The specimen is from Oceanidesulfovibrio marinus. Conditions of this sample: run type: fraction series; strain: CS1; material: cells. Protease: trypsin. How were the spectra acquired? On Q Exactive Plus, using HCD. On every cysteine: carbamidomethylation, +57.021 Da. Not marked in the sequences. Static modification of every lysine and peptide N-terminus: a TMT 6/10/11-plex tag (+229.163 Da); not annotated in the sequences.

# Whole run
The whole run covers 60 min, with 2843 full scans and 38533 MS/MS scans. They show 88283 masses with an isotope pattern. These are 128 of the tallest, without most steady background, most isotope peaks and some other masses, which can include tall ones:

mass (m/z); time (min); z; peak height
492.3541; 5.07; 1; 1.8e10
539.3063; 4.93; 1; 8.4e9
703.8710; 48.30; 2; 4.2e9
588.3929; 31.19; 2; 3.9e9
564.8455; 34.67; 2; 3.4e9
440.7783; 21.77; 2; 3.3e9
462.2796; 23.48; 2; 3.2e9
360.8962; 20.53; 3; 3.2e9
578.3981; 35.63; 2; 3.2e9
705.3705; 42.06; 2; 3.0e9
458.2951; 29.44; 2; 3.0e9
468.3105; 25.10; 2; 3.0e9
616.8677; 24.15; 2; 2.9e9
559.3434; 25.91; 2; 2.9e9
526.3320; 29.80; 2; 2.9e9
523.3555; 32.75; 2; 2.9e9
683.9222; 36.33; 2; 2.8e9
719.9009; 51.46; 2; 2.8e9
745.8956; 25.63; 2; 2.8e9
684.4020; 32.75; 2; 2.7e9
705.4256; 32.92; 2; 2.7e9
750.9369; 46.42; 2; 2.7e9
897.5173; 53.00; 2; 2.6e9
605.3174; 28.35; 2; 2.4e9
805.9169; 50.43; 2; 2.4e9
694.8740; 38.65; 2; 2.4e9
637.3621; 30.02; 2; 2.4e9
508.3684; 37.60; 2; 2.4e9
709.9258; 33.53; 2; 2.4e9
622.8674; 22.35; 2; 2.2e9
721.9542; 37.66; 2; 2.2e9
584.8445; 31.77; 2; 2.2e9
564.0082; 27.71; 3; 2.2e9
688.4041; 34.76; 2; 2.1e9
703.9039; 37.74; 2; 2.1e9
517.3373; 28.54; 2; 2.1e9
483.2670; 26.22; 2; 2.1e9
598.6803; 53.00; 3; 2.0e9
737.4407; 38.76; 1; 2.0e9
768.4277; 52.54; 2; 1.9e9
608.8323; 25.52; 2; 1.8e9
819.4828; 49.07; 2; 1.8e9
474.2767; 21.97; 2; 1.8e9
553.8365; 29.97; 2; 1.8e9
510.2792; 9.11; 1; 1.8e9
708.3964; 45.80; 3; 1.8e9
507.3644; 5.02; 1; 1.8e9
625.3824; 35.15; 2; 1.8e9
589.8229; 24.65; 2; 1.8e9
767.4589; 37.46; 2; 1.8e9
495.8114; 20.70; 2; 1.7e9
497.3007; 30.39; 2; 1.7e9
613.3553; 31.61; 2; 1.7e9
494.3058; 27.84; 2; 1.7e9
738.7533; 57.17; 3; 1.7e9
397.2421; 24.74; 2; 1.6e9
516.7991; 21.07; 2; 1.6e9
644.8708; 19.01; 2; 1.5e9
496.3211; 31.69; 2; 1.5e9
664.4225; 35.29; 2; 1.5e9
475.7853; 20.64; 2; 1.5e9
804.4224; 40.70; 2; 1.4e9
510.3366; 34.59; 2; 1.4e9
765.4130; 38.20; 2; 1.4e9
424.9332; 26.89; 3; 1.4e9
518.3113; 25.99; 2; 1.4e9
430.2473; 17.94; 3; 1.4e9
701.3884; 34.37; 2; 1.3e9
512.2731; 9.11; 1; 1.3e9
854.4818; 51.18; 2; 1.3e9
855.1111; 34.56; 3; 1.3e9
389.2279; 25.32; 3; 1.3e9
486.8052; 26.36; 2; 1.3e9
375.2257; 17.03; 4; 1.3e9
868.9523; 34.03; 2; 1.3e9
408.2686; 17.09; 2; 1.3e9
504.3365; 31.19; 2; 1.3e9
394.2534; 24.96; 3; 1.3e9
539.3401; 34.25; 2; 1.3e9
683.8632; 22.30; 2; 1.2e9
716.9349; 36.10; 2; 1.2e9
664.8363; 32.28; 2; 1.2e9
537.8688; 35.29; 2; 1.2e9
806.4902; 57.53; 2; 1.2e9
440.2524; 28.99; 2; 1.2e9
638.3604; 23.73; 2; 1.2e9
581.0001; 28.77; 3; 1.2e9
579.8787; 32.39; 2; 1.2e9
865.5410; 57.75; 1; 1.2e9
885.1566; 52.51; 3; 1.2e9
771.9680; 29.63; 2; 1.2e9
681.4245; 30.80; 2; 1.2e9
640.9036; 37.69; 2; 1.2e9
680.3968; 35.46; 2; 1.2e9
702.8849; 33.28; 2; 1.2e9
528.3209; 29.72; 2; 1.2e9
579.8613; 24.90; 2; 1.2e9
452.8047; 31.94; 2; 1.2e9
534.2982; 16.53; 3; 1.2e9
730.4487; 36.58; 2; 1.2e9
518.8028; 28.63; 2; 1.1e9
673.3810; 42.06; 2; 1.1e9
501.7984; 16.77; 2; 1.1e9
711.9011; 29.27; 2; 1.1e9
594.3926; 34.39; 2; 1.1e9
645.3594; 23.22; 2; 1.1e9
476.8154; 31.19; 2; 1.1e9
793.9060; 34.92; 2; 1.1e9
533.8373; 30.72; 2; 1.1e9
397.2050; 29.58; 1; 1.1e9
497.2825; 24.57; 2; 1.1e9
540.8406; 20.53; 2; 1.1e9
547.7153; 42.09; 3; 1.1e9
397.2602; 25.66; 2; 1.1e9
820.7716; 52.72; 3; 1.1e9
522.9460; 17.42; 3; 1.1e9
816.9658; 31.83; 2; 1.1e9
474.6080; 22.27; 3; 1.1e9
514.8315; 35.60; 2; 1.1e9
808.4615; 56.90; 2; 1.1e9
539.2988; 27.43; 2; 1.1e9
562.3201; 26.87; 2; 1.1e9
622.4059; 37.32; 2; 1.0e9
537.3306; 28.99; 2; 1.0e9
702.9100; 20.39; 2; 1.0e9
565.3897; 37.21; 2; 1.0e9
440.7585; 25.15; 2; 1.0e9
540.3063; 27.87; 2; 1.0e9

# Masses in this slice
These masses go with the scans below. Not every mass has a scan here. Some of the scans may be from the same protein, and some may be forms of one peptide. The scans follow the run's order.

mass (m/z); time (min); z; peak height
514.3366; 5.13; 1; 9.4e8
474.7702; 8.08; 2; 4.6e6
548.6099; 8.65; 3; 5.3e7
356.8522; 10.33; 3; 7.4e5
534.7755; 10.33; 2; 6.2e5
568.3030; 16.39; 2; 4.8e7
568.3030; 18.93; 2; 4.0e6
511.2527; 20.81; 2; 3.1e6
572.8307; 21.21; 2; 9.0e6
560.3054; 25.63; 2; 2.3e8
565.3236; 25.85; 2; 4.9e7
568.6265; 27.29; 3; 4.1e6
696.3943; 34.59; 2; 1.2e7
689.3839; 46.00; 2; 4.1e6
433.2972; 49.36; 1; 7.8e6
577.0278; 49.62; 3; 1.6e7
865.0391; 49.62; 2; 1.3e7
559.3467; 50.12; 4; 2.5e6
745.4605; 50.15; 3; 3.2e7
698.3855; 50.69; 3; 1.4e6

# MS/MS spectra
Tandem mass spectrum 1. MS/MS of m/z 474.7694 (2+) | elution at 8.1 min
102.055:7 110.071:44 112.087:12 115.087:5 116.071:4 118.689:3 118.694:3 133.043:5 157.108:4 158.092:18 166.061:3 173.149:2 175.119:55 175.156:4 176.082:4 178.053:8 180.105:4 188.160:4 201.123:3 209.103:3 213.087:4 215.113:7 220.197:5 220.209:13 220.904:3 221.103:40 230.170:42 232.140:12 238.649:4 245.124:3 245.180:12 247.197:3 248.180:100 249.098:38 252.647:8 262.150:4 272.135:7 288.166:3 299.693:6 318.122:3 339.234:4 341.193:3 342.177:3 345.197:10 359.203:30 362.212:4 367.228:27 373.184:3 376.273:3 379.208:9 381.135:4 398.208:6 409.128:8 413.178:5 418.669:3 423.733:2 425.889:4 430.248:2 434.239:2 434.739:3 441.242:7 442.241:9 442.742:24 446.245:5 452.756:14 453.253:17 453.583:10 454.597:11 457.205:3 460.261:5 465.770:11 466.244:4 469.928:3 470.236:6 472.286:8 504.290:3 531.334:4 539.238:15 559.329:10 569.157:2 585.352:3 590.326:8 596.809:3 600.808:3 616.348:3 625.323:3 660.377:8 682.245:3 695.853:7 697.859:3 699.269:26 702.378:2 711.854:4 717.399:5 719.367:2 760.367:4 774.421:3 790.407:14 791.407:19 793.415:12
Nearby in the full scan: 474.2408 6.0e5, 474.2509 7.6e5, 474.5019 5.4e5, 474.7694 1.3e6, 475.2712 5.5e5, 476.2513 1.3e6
Fragment matches:
  175.119 y1
  232.140 y2
  590.326 y6
  460.261 b2
  559.329 b3
  660.377 b4
  717.399 b5
  774.421 b6
  157.108 y1-H2O
  158.092 y1-NH3
  215.113 y2-NH3
  272.135 y3-NH3
  373.184 y4-NH3
  531.334 a3
  102.055 imm(E)
  112.087 imm(R-NH3)
  230.170 intact tag
Rank 1: ETVTGGR
Match probability: 80%
Close rivals: another sequence or form (20%)
From: GTP-binding protein HSR1 (DQK91_11945, A0A6P1ZGG6), if the peptide is right

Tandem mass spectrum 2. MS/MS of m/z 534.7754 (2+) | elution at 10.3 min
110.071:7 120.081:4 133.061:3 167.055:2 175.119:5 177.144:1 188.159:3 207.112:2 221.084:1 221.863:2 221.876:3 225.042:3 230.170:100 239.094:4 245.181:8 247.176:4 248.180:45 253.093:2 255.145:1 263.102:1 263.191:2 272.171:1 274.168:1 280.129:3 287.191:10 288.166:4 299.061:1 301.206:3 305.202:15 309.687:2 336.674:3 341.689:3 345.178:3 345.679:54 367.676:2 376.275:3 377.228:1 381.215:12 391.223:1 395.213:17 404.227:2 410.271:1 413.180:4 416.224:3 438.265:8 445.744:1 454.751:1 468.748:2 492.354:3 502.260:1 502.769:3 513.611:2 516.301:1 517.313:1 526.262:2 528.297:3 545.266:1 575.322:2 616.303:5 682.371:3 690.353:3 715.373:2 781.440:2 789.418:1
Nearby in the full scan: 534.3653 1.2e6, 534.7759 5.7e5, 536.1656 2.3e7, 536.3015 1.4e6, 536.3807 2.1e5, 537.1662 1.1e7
Fragment matches:
  133.061 y1
  280.129 y2
  301.206 b1
  438.265 b2
  575.322 b3
  690.353 b4
  345.679 b4(2+)
  789.418 b5
  395.213 b5(2+)
  468.748 b6(2+)
  263.102 y2-NH3
  336.674 b4-H2O(2+)
  410.271 a2
  526.262 parent-NH3(2+)
  110.071 imm(H)
  120.081 imm(F)
  230.170 intact tag
Rank 1: AHHDVFN
Match probability: 95%
From: Chaperone protein ClpB (clpB, A0ABX6NDD3)

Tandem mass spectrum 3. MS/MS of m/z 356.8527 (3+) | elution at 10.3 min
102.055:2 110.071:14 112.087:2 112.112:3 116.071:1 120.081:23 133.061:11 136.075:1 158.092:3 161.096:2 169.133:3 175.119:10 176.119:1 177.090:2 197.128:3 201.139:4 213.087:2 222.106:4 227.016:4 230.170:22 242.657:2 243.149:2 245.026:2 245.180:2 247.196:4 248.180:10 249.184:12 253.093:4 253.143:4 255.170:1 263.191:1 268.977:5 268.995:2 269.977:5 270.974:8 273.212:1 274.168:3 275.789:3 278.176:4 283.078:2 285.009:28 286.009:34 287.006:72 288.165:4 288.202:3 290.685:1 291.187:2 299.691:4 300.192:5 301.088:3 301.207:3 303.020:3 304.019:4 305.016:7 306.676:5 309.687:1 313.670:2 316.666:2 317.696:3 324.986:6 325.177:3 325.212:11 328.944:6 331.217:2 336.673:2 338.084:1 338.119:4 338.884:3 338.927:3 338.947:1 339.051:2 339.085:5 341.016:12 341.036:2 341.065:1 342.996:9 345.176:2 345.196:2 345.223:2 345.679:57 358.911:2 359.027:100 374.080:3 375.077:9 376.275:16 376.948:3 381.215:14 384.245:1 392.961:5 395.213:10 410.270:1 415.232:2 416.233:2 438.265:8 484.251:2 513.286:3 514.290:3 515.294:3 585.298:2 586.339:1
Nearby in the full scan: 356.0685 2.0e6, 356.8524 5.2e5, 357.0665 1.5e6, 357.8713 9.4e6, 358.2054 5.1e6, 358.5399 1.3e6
Same neutral mass as scan 2, in a different charge state and at about the same time. Recurring here: that scan's b1, b2, b4(2+), b5(2+) and y1.
Fragment matches:
  133.061 y1
  301.207 b1
  438.265 b2
  288.165 b3(2+)
  345.679 b4(2+)
  395.213 b5(2+)
  336.673 b4-H2O(2+)
  273.212 a1
  410.270 a2
  110.071 imm(H)
  120.081 imm(F)
  230.170 intact tag
Rank 1: AHHDVFN
Match probability: 95%
From: Chaperone protein ClpB (clpB, A0ABX6NDD3)

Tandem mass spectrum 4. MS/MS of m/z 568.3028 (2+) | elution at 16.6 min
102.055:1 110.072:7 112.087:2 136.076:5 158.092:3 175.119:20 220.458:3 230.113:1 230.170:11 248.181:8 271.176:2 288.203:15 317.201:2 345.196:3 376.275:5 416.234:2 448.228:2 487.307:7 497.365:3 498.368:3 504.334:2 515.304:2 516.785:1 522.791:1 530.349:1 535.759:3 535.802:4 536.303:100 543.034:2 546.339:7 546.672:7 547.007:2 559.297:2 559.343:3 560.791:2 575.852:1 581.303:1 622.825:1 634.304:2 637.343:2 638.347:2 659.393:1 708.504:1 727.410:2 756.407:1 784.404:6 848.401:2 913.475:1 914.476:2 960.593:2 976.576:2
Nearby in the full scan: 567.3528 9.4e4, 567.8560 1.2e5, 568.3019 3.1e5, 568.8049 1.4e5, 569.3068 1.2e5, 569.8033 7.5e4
Fragment matches:
  175.119 y1
  288.203 y2
  345.196 b1
  416.234 b2
  515.304 b3
  848.401 b6
  158.092 y1-NH3
  271.176 y2-NH3
  727.410 y7-CH4SO
  784.404 b6-CH4SO
  317.201 a1
  487.307 a3
  536.303 parent-CH4SO(2+)
  559.297 parent-H2O(2+)
  102.055 imm(E)
  112.087 imm(R-NH3)
  230.170 intact tag
Rank 1: DAVM[+15.9949]GELR
Match probability: 99%
From: Chaperone protein ClpB (clpB, A0ABX6NDD3)

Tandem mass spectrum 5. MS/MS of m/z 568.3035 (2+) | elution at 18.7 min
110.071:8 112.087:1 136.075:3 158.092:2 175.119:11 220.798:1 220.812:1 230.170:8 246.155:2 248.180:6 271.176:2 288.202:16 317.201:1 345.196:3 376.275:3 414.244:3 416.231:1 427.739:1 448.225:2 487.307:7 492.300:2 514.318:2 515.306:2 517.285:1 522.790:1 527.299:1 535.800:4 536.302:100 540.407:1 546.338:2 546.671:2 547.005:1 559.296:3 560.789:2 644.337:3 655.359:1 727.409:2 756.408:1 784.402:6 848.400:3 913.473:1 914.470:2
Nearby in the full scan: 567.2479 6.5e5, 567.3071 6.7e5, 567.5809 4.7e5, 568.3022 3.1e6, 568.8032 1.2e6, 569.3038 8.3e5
The same precursor as scan 4, but 2 min later. Shared peaks include scan 4's b1, b2, b3, b6, y1 and y2.
Fragment matches:
  175.119 y1
  288.202 y2
  345.196 b1
  416.231 b2
  515.306 b3
  848.400 b6
  158.092 y1-NH3
  271.176 y2-NH3
  727.409 y7-CH4SO
  655.359 b5-CH4SO
  784.402 b6-CH4SO
  317.201 a1
  487.307 a3
  536.302 parent-CH4SO(2+)
  559.296 parent-H2O(2+)
  112.087 imm(R-NH3)
  230.170 intact tag
Rank 1: DAVM[+15.9949]GELR
Match probability: 99%
From: Chaperone protein ClpB (clpB, A0ABX6NDD3)

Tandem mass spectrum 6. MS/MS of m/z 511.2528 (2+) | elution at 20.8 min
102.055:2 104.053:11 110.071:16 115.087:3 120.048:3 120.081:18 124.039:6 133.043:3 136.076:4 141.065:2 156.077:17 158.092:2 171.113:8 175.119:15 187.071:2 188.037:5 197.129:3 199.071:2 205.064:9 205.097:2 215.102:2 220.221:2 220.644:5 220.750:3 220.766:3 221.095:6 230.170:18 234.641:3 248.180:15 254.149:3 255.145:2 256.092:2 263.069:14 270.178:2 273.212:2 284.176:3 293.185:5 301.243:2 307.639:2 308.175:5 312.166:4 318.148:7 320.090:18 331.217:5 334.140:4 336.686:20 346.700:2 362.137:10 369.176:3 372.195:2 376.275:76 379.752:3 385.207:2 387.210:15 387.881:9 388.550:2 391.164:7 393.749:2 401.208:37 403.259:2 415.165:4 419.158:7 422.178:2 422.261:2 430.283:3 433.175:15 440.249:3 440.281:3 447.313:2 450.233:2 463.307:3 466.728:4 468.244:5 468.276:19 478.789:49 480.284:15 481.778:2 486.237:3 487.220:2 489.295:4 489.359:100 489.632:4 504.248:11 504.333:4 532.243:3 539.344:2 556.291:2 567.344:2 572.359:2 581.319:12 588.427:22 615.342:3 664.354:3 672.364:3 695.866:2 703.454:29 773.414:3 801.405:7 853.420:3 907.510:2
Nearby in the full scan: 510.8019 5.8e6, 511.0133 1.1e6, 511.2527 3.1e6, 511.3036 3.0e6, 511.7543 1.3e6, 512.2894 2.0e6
Fragment matches:
  221.095 y2
  331.217 b1
  468.276 b2
  615.342 b3
  672.364 b4
  336.686 b4(2+)
  801.405 b5
  401.208 b5(2+)
  466.728 b6(2+)
  440.281 a2
  773.414 a5
  102.055 imm(E)
  104.053 imm(M)
  110.071 imm(H)
  120.081 imm(F)
  230.170 intact tag
Rank 1: THFGEMA
Match probability: 95%
From: Cyclic nucleotide-binding domain-containing protein (DQK91_00390, A0A6P1ZPJ3)

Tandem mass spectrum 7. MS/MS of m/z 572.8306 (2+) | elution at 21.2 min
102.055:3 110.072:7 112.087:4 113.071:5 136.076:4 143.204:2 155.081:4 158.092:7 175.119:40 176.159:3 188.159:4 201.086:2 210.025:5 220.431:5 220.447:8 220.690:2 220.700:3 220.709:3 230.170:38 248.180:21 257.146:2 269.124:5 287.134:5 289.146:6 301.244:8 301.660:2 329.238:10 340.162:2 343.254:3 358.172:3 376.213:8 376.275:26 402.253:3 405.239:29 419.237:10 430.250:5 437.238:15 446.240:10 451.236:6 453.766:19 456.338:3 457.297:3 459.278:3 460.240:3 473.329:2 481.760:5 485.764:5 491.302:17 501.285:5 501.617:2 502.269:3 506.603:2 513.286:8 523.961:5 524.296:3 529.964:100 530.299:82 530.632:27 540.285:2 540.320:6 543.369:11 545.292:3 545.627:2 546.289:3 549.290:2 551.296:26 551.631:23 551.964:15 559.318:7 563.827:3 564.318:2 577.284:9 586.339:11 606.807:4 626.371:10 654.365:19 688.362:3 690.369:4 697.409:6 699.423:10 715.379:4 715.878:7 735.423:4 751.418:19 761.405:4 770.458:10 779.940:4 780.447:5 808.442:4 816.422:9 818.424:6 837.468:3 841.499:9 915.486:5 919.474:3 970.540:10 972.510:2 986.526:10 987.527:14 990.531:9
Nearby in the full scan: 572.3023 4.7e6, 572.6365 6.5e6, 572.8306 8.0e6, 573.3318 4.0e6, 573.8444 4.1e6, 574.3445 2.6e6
Fragment matches:
  175.119 y1
  446.240 y4
  559.318 y5
  688.362 y6
  816.422 y7
  329.238 b1
  457.297 b2
  586.339 b3
  699.423 b4
  770.458 b5
  841.499 b6
  970.540 b7
  158.092 y1-NH3
  287.134 y2-NH3
  358.172 y3-NH3
  301.244 a1
  563.827 parent-H2O(2+)
  564.318 parent-NH3(2+)
  102.055 imm(E)
  112.087 imm(R-NH3)
  230.170 intact tag
Rank 1: VQELAAER
Match probability: 99%
From: GTP-binding protein HSR1 (DQK91_11945, A0A6P1ZGG6)

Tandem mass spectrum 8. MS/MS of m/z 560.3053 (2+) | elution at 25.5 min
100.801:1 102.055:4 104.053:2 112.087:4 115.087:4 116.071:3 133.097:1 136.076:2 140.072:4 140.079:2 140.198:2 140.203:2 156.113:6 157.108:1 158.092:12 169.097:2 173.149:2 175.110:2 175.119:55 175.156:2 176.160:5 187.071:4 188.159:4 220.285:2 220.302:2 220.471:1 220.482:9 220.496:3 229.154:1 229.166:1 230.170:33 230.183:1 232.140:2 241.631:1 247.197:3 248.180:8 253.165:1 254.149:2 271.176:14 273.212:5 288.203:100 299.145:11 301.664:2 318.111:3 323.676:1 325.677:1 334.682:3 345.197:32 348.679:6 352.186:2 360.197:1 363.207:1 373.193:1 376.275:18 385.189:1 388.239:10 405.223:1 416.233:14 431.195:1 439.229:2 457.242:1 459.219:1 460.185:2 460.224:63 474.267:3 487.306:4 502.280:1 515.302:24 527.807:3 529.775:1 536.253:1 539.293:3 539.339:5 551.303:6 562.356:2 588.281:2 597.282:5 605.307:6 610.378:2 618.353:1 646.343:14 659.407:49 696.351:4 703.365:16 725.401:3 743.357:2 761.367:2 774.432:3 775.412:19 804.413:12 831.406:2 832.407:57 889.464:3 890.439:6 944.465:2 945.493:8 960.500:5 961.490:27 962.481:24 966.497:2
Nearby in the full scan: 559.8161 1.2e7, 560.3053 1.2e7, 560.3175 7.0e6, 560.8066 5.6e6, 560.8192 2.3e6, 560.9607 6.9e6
Relative to scan 4, the neutral mass is about 16.00 Da lighter. Shared peaks include scan 4's b1, b2, b3, y1 and y2. Moved by the same mass: that scan's b6 to 832.407.
Fragment matches:
  175.119 y1
  288.203 y2
  474.267 y4
  605.307 y5
  775.412 y7
  345.197 b1
  416.233 b2
  515.302 b3
  646.343 b4
  703.365 b5
  832.407 b6
  945.493 b7
  157.108 y1-H2O
  158.092 y1-NH3
  271.176 y2-NH3
  457.242 y4-NH3
  588.281 y5-NH3
  388.239 a2
  487.306 a3
  804.413 a6
  551.303 parent-H2O(2+)
  187.071 int. GE
  318.111 int. MGE
  431.195 int. MGEL
  102.055 imm(E)
  104.053 imm(M)
  112.087 imm(R-NH3)
  230.170 intact tag
Rank 1: DAVMGELR
Match probability: 99%
From: Chaperone protein ClpB (clpB, A0ABX6NDD3)
Probable co-eluting peptide: DHDVLM[+15.9949]DAYK (3+, m/z 560.96): y1 376.275, y2 539.339, b3 597.282, y3 610.378, b4 696.351, y4 725.401

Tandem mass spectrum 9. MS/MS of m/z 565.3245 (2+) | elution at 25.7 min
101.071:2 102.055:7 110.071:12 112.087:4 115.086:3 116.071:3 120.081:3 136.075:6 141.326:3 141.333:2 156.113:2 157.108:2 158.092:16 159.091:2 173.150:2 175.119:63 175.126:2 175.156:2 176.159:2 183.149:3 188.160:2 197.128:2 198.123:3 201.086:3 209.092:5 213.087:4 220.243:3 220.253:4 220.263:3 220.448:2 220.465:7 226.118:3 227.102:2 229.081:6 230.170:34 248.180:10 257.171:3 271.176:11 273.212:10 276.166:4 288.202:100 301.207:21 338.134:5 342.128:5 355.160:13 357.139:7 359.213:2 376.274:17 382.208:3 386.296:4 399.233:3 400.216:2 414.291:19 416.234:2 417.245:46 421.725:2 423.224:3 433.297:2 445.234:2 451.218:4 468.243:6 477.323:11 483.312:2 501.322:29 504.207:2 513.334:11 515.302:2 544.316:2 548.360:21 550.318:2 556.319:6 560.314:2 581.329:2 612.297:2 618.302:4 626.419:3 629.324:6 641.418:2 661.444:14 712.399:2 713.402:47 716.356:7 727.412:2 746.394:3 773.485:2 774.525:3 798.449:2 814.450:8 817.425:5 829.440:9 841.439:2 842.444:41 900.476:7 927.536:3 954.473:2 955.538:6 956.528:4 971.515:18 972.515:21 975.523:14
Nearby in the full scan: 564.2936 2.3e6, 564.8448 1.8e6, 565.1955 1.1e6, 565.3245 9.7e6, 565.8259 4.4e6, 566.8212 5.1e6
Fragment matches:
  175.119 y1
  288.202 y2
  417.245 y3
  629.324 y5
  716.356 y6
  829.440 y7
  301.207 b1
  414.291 b2
  501.322 b3
  713.402 b5
  842.444 b6
  157.108 y1-H2O
  158.092 y1-NH3
  271.176 y2-NH3
  399.233 y3-H2O
  400.216 y3-NH3
  612.297 y5-NH3
  483.312 b3-H2O
  273.212 a1
  386.296 a2
  814.450 a6
  556.319 parent-H2O(2+)
  213.087 int. PD
  342.128 int. PDE
  102.055 imm(E)
  112.087 imm(R-NH3)
  230.170 intact tag
Rank 1: ALSPDELR
Match probability: 99%
From: GTP-binding protein HSR1 (DQK91_11945, A0A6P1ZGG6)

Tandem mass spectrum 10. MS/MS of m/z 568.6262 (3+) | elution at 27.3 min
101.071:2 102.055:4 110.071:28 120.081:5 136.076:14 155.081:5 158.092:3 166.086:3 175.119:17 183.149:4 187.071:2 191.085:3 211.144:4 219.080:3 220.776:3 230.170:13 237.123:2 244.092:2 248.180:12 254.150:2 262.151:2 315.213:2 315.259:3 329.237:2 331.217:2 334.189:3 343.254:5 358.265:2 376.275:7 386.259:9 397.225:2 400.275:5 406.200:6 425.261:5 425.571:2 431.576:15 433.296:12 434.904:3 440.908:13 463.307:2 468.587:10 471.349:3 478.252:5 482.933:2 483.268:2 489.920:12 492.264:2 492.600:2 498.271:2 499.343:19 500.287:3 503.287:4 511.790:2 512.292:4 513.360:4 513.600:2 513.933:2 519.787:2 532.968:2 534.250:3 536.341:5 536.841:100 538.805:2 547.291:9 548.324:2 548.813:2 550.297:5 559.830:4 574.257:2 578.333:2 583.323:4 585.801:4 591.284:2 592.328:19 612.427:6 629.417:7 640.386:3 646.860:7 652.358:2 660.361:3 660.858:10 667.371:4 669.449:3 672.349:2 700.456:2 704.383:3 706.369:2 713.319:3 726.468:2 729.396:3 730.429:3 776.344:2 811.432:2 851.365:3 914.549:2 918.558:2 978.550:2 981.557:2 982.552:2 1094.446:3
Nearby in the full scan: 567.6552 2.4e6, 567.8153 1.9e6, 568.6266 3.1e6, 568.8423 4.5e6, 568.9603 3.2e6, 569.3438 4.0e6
Fragment matches:
  166.086 y1
  237.123 y2
  343.254 b1
  500.287 b6(2+)
  548.813 b7(2+)
  592.328 b8(2+)
  660.858 b9(2+)
  981.557 b6-H2O
  583.323 b8-H2O(2+)
  315.259 a1
  547.291 parent-CH4SO(3+)
  102.055 imm(E)
  110.071 imm(H)
  120.081 imm(F)
  230.170 intact tag
  982.552 b6-H2O+i
Rank 1: LLREEEPSHM[+15.9949]AF
Match probability: 80%
Close rivals: another sequence or form (20%)
From: DNA polymerase I (E8L03_15100, A0ABX6NIY4), if the peptide is right

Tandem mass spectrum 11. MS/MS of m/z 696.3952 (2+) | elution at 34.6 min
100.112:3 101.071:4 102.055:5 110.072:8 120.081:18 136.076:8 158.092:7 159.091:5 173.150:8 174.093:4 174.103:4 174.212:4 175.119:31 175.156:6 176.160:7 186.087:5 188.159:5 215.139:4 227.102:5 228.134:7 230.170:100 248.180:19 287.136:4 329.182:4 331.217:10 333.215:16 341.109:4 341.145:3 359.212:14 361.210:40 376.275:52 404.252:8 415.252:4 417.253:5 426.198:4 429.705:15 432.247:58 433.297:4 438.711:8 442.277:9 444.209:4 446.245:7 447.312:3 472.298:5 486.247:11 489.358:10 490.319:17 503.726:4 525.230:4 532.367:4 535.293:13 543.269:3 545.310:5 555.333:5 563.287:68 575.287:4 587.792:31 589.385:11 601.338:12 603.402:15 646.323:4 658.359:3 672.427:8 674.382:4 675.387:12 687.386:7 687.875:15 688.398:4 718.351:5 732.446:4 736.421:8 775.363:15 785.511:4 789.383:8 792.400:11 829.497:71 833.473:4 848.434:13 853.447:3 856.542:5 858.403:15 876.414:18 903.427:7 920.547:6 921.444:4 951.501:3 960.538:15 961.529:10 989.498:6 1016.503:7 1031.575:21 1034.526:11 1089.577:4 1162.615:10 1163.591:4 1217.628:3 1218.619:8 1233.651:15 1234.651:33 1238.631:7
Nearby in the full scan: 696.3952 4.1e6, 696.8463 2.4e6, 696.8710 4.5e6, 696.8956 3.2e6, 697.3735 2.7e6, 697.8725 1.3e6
Fragment matches:
  376.275 y1
  489.358 y2
  603.402 y3
  732.446 y4
  829.497 y5
  415.252 y5(2+)
  960.538 y6
  1031.575 y7
  361.210 b1
  432.247 b2
  563.287 b3
  789.383 b5
  903.427 b6
  1016.503 b7
  333.215 a1
  404.252 a2
  535.293 a3
  687.386 parent-H2O(2+)
  687.875 parent-NH3(2+)
  341.145 int. PEN
  102.055 imm(E)
  230.170 intact tag
Rank 1: MAMPENLK
Match probability: 99%
From: DNA polymerase I (E8L03_15100, A0ABX6NIY4)

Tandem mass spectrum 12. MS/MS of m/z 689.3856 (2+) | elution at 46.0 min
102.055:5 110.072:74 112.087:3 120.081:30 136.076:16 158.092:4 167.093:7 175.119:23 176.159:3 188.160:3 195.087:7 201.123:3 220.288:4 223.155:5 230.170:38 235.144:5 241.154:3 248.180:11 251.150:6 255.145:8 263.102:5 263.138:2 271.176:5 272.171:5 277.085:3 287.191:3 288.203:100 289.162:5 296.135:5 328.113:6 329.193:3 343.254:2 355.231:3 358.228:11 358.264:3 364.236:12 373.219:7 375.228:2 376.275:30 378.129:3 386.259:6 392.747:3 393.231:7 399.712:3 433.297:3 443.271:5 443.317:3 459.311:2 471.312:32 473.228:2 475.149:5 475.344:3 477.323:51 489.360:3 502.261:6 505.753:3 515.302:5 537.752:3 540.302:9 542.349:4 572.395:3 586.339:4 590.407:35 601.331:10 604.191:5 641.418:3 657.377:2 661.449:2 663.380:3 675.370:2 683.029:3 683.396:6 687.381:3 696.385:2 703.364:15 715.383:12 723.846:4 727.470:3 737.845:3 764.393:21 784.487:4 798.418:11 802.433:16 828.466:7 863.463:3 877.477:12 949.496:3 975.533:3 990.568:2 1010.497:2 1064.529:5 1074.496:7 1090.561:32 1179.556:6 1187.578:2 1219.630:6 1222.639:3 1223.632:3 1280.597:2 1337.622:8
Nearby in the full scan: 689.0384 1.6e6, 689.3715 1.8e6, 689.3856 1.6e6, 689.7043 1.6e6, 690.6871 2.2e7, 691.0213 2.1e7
Fragment matches:
  175.119 y1
  288.203 y2
  663.380 y5
  863.463 y7
  287.191 b1
  386.259 b2
  515.302 b3
  586.339 b4
  715.383 b5
  828.466 b6
  975.533 b7
  1090.561 b8
  158.092 y1-NH3
  271.176 y2-NH3
  358.264 a2
  102.055 imm(E)
  112.087 imm(R-NH3)
  120.081 imm(F)
  230.170 intact tag
Rank 1: GVEAELFDLR
Match probability: 99%
From: 4Fe-4S ferredoxin (E8L03_19825, A0ABX6NKB0)
Probable co-eluting peptide: YFYVFDDTGHLTK (3+, m/z 688.70): y1 376.275, y2 477.323, b2 540.302, y3 590.407, b3 703.364, y4 727.470, y5 784.487, b4 802.433, b5 949.496, b6 1064.529, b7 1179.556, b8 1280.597, b9 1337.622

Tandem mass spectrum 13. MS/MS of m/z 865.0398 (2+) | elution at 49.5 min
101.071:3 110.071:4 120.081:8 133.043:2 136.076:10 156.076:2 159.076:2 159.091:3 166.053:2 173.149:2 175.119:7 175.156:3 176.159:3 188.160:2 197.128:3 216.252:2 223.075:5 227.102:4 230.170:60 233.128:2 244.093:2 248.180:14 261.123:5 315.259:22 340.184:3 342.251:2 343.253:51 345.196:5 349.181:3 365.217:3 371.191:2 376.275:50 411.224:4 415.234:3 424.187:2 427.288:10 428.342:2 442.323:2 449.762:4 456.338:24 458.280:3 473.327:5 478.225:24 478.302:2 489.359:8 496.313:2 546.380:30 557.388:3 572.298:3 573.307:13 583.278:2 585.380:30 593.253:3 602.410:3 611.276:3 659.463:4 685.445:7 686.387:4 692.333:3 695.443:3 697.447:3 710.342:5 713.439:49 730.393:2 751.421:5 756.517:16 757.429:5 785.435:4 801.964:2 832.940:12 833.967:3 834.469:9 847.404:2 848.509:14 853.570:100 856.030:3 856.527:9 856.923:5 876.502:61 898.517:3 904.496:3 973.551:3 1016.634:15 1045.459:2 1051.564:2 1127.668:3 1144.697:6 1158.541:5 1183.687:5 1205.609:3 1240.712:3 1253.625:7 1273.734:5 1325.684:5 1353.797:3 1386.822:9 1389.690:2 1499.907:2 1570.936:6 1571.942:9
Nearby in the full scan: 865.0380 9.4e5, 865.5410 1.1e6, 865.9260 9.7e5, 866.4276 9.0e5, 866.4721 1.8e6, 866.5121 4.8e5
Fragment matches:
  376.275 y1
  489.359 y2
  546.380 y3
  659.463 y4
  756.517 y5
  853.570 y6
  427.288 y6(2+)
  1016.634 y7
  1144.697 y8
  1273.734 y9
  1386.822 y10
  343.253 b1
  456.338 b2
  585.380 b3
  713.439 b4
  876.502 b5
  973.551 b6
  1183.687 b8
  1240.712 b9
  1353.797 b10
  1127.668 y8-NH3
  315.259 a1
  428.342 a2
  557.388 a3
  685.445 a4
  848.509 a5
  856.030 parent-H2O(2+)
  856.527 parent-NH3(2+)
  233.128 int. YP-CO
  261.123 int. YP
  365.217 int. PPIG
  371.191 int. LEQ
  478.302 int. PPIGI
  101.071 imm(Q)
  136.076 imm(Y)
  230.170 intact tag
Rank 1: ILEQYPPIGIK
Match probability: 99%
From: Cyclic nucleotide-binding domain-containing protein (DQK91_00390, A0A6P1ZPJ3)

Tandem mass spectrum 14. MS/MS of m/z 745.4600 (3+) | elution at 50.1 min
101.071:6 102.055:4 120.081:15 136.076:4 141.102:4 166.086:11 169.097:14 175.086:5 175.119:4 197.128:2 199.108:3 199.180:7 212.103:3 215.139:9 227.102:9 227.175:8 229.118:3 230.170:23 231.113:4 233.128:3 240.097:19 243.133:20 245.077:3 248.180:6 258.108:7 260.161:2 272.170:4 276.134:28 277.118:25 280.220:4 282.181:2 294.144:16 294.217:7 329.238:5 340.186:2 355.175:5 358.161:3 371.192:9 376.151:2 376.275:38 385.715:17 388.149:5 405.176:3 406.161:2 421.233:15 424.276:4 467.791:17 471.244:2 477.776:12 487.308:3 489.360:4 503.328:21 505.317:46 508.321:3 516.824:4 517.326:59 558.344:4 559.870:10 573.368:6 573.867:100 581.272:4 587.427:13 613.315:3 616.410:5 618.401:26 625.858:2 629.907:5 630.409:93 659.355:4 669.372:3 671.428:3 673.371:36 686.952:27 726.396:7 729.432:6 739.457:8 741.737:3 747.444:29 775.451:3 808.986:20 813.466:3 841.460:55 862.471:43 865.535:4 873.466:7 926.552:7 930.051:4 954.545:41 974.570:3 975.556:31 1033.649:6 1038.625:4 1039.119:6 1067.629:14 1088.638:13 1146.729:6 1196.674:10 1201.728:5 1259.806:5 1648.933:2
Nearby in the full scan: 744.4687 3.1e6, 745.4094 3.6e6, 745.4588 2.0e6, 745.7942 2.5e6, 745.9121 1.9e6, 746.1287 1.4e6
Fragment matches:
  376.275 y1
  505.317 y2
  618.401 y3
  747.444 y4
  862.471 y5
  975.556 y6
  1088.638 y7
  1201.728 y8
  587.427 b1
  294.217 b1(2+)
  424.276 b3(2+)
  467.791 b4(2+)
  1033.649 b5
  517.326 b5(2+)
  1146.729 b6
  573.867 b6(2+)
  1259.806 b7
  630.409 b7(2+)
  686.952 b8(2+)
  808.986 b10(2+)
  865.535 b11(2+)
  930.051 b12(2+)
  487.308 y2-H2O
  729.432 y4-H2O
  508.321 b5-H2O(2+)
  739.457 parent-H2O(3+)
  199.180 int. IL-CO
  215.139 int. EI-CO
  227.175 int. IL
  229.118 int. LD
  243.133 int. EI
  245.077 int. DE
  358.161 int. LDE
  471.244 int. LLDE
  102.055 imm(E)
  136.076 imm(Y)
  230.170 intact tag
Rank 1: KPYSVILLDEIEK
Match probability: 99%
From: Chaperone protein ClpB (clpB, A0ABX6NDD3)

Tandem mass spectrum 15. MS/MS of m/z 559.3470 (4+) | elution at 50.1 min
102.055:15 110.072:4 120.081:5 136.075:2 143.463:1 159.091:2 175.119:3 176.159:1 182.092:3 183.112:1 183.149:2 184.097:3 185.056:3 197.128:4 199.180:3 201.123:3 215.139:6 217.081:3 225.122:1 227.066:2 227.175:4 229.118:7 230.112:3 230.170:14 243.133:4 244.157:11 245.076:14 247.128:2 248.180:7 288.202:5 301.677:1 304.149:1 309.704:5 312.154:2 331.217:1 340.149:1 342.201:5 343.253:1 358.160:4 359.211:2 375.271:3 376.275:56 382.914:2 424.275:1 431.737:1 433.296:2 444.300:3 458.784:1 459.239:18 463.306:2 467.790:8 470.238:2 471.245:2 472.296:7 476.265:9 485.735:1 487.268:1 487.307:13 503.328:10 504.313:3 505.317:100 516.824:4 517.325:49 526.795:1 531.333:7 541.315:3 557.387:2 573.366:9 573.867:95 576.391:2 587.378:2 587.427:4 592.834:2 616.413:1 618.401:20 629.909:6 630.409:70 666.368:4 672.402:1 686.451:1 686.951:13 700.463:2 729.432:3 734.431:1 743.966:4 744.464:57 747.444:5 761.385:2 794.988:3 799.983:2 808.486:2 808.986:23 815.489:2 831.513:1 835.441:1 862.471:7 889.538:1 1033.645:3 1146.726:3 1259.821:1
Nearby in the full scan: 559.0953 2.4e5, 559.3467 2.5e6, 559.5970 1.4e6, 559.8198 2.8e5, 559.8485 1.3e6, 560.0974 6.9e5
The same neutral mass as scan 14, at another charge and at about the same time. The peaks in common include that scan's b7(2+), b8(2+), b10(2+), y1, y2, y3, y4 and y5.
Fragment matches:
  376.275 y1
  505.317 y2
  618.401 y3
  309.704 y3(2+)
  747.444 y4
  862.471 y5
  431.737 y5(2+)
  587.427 b1
  424.275 b3(2+)
  467.790 b4(2+)
  1033.645 b5
  517.325 b5(2+)
  1146.726 b6
  573.867 b6(2+)
  1259.821 b7
  630.409 b7(2+)
  686.951 b8(2+)
  744.464 b9(2+)
  808.986 b10(2+)
  487.307 y2-H2O
  244.157 y2-H2O(2+)
  729.432 y4-H2O
  458.784 b4-H2O(2+)
  799.983 b10-H2O(2+)
  199.180 int. IL-CO
  201.123 int. LD-CO
  215.139 int. EI-CO
  217.081 int. DE-CO
  225.122 int. EI-H2O
  227.066 int. DE-H2O
  227.175 int. IL
  229.118 int. LD
  243.133 int. EI
  245.076 int. DE
  340.149 int. LDE-H2O
  342.201 int. LLD
  358.160 int. LDE
  471.245 int. LLDE
  102.055 imm(E)
  136.075 imm(Y)
  230.170 intact tag
Rank 1: KPYSVILLDEIEK
Match probability: 99%
From: Chaperone protein ClpB (clpB, A0ABX6NDD3)

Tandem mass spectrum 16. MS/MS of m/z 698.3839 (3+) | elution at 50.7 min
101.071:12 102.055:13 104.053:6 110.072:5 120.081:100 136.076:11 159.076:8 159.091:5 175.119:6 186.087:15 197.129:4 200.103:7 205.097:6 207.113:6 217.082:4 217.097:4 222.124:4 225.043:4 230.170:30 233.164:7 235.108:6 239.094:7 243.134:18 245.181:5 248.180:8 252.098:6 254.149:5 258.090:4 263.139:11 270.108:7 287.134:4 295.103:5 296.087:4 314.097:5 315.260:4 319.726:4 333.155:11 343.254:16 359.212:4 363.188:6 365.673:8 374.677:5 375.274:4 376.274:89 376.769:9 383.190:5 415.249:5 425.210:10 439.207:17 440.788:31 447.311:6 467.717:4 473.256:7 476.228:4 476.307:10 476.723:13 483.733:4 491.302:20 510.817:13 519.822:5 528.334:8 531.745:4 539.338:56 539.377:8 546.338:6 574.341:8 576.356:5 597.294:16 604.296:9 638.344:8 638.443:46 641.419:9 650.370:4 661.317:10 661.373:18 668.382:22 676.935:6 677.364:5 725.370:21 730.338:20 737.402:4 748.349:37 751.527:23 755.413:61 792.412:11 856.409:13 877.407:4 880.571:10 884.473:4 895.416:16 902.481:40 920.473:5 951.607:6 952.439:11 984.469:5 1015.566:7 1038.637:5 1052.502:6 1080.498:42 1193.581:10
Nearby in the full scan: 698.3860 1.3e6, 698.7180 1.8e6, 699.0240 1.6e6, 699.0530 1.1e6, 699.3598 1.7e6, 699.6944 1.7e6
Fragment matches:
  376.274 y1
  491.302 y2
  638.344 y3
  725.370 y4
  363.188 y4(2+)
  856.409 y5
  984.469 y6
  343.254 b1
  539.377 b3
  638.443 b4
  751.527 b5
  880.571 b6
  951.607 b7
  1038.637 b8
  574.341 y3-CH4SO
  661.373 y4-CH4SO
  792.412 y5-CH4SO
  920.473 y6-CH4SO
  483.733 y6-H2O(2+)
  315.260 a1
  287.134 int. SAQ
  101.071 imm(Q)
  102.055 imm(E)
  104.053 imm(M)
  230.170 intact tag
Rank 1: IPVVLEASAQMSM[+15.9949]DK
Match probability: 99%
From: 4Fe-4S ferredoxin (E8L03_19825, A0ABX6NKB0)
Probable co-eluting peptide: ENMGSFGQLFSEYK (3+, m/z 699.03): b2 473.256, y2 539.338, b3 604.296, b4 661.317, y3 668.382, b5 748.349, y4 755.413, b6 895.416, y5 902.481, b7 952.439, y6 1015.566, b8 1080.498, b9 1193.581

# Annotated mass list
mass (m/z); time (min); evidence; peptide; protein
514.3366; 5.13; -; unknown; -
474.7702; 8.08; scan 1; ETVTGGR (uncertain); GTP-binding protein HSR1 (A0A6P1ZGG6), if the peptide is right
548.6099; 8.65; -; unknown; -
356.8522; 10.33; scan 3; AHHDVFN; clpB
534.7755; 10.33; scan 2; AHHDVFN; clpB
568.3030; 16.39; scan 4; DAVM[+15.9949]GELR; clpB
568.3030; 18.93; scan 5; DAVM[+15.9949]GELR; clpB
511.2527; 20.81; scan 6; THFGEMA; Cyclic nucleotide-binding domain-containing protein (A0A6P1ZPJ3)
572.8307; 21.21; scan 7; VQELAAER; GTP-binding protein HSR1 (A0A6P1ZGG6)
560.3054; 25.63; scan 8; DAVMGELR; clpB
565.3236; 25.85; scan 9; ALSPDELR; GTP-binding protein HSR1 (A0A6P1ZGG6)
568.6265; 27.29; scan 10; LLREEEPSHM[+15.9949]AF (uncertain); DNA polymerase I (A0ABX6NIY4), if the peptide is right
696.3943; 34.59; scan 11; MAMPENLK; DNA polymerase I (A0ABX6NIY4)
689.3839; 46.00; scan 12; GVEAELFDLR; 4Fe-4S ferredoxin (A0ABX6NKB0)
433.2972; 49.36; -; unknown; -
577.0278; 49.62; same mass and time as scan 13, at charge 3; ILEQYPPIGIK; Cyclic nucleotide-binding domain-containing protein (A0A6P1ZPJ3)
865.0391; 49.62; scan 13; ILEQYPPIGIK; Cyclic nucleotide-binding domain-containing protein (A0A6P1ZPJ3)
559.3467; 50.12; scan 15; KPYSVILLDEIEK; clpB
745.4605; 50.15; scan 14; KPYSVILLDEIEK; clpB
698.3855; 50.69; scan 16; IPVVLEASAQMSM[+15.9949]DK; 4Fe-4S ferredoxin (A0ABX6NKB0)

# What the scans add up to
- Scans 2, 3, 4, 5, 8, 14 and 15: 3 peptides of Chaperone protein ClpB (clpB, A0ABX6NDD3). These scans cover residues 681-700 and 753-760 of its 884 residues.
- Scans 6 and 13: 2 peptides of Cyclic nucleotide-binding domain-containing protein (DQK91_00390, A0A6P1ZPJ3). These scans cover residues 82-88 and 118-128 of its 153 residues.
- Scans 7 and 9: 2 peptides of GTP-binding protein HSR1 (DQK91_11945, A0A6P1ZGG6). These scans cover residues 210-217 and 446-453 of its 595 residues. Scan 1 may belong here too.
- Scans 12 and 16: 2 peptides of 4Fe-4S ferredoxin (E8L03_19825, A0ABX6NKB0). These scans cover residues 29-38 and 172-186 of its 273 residues.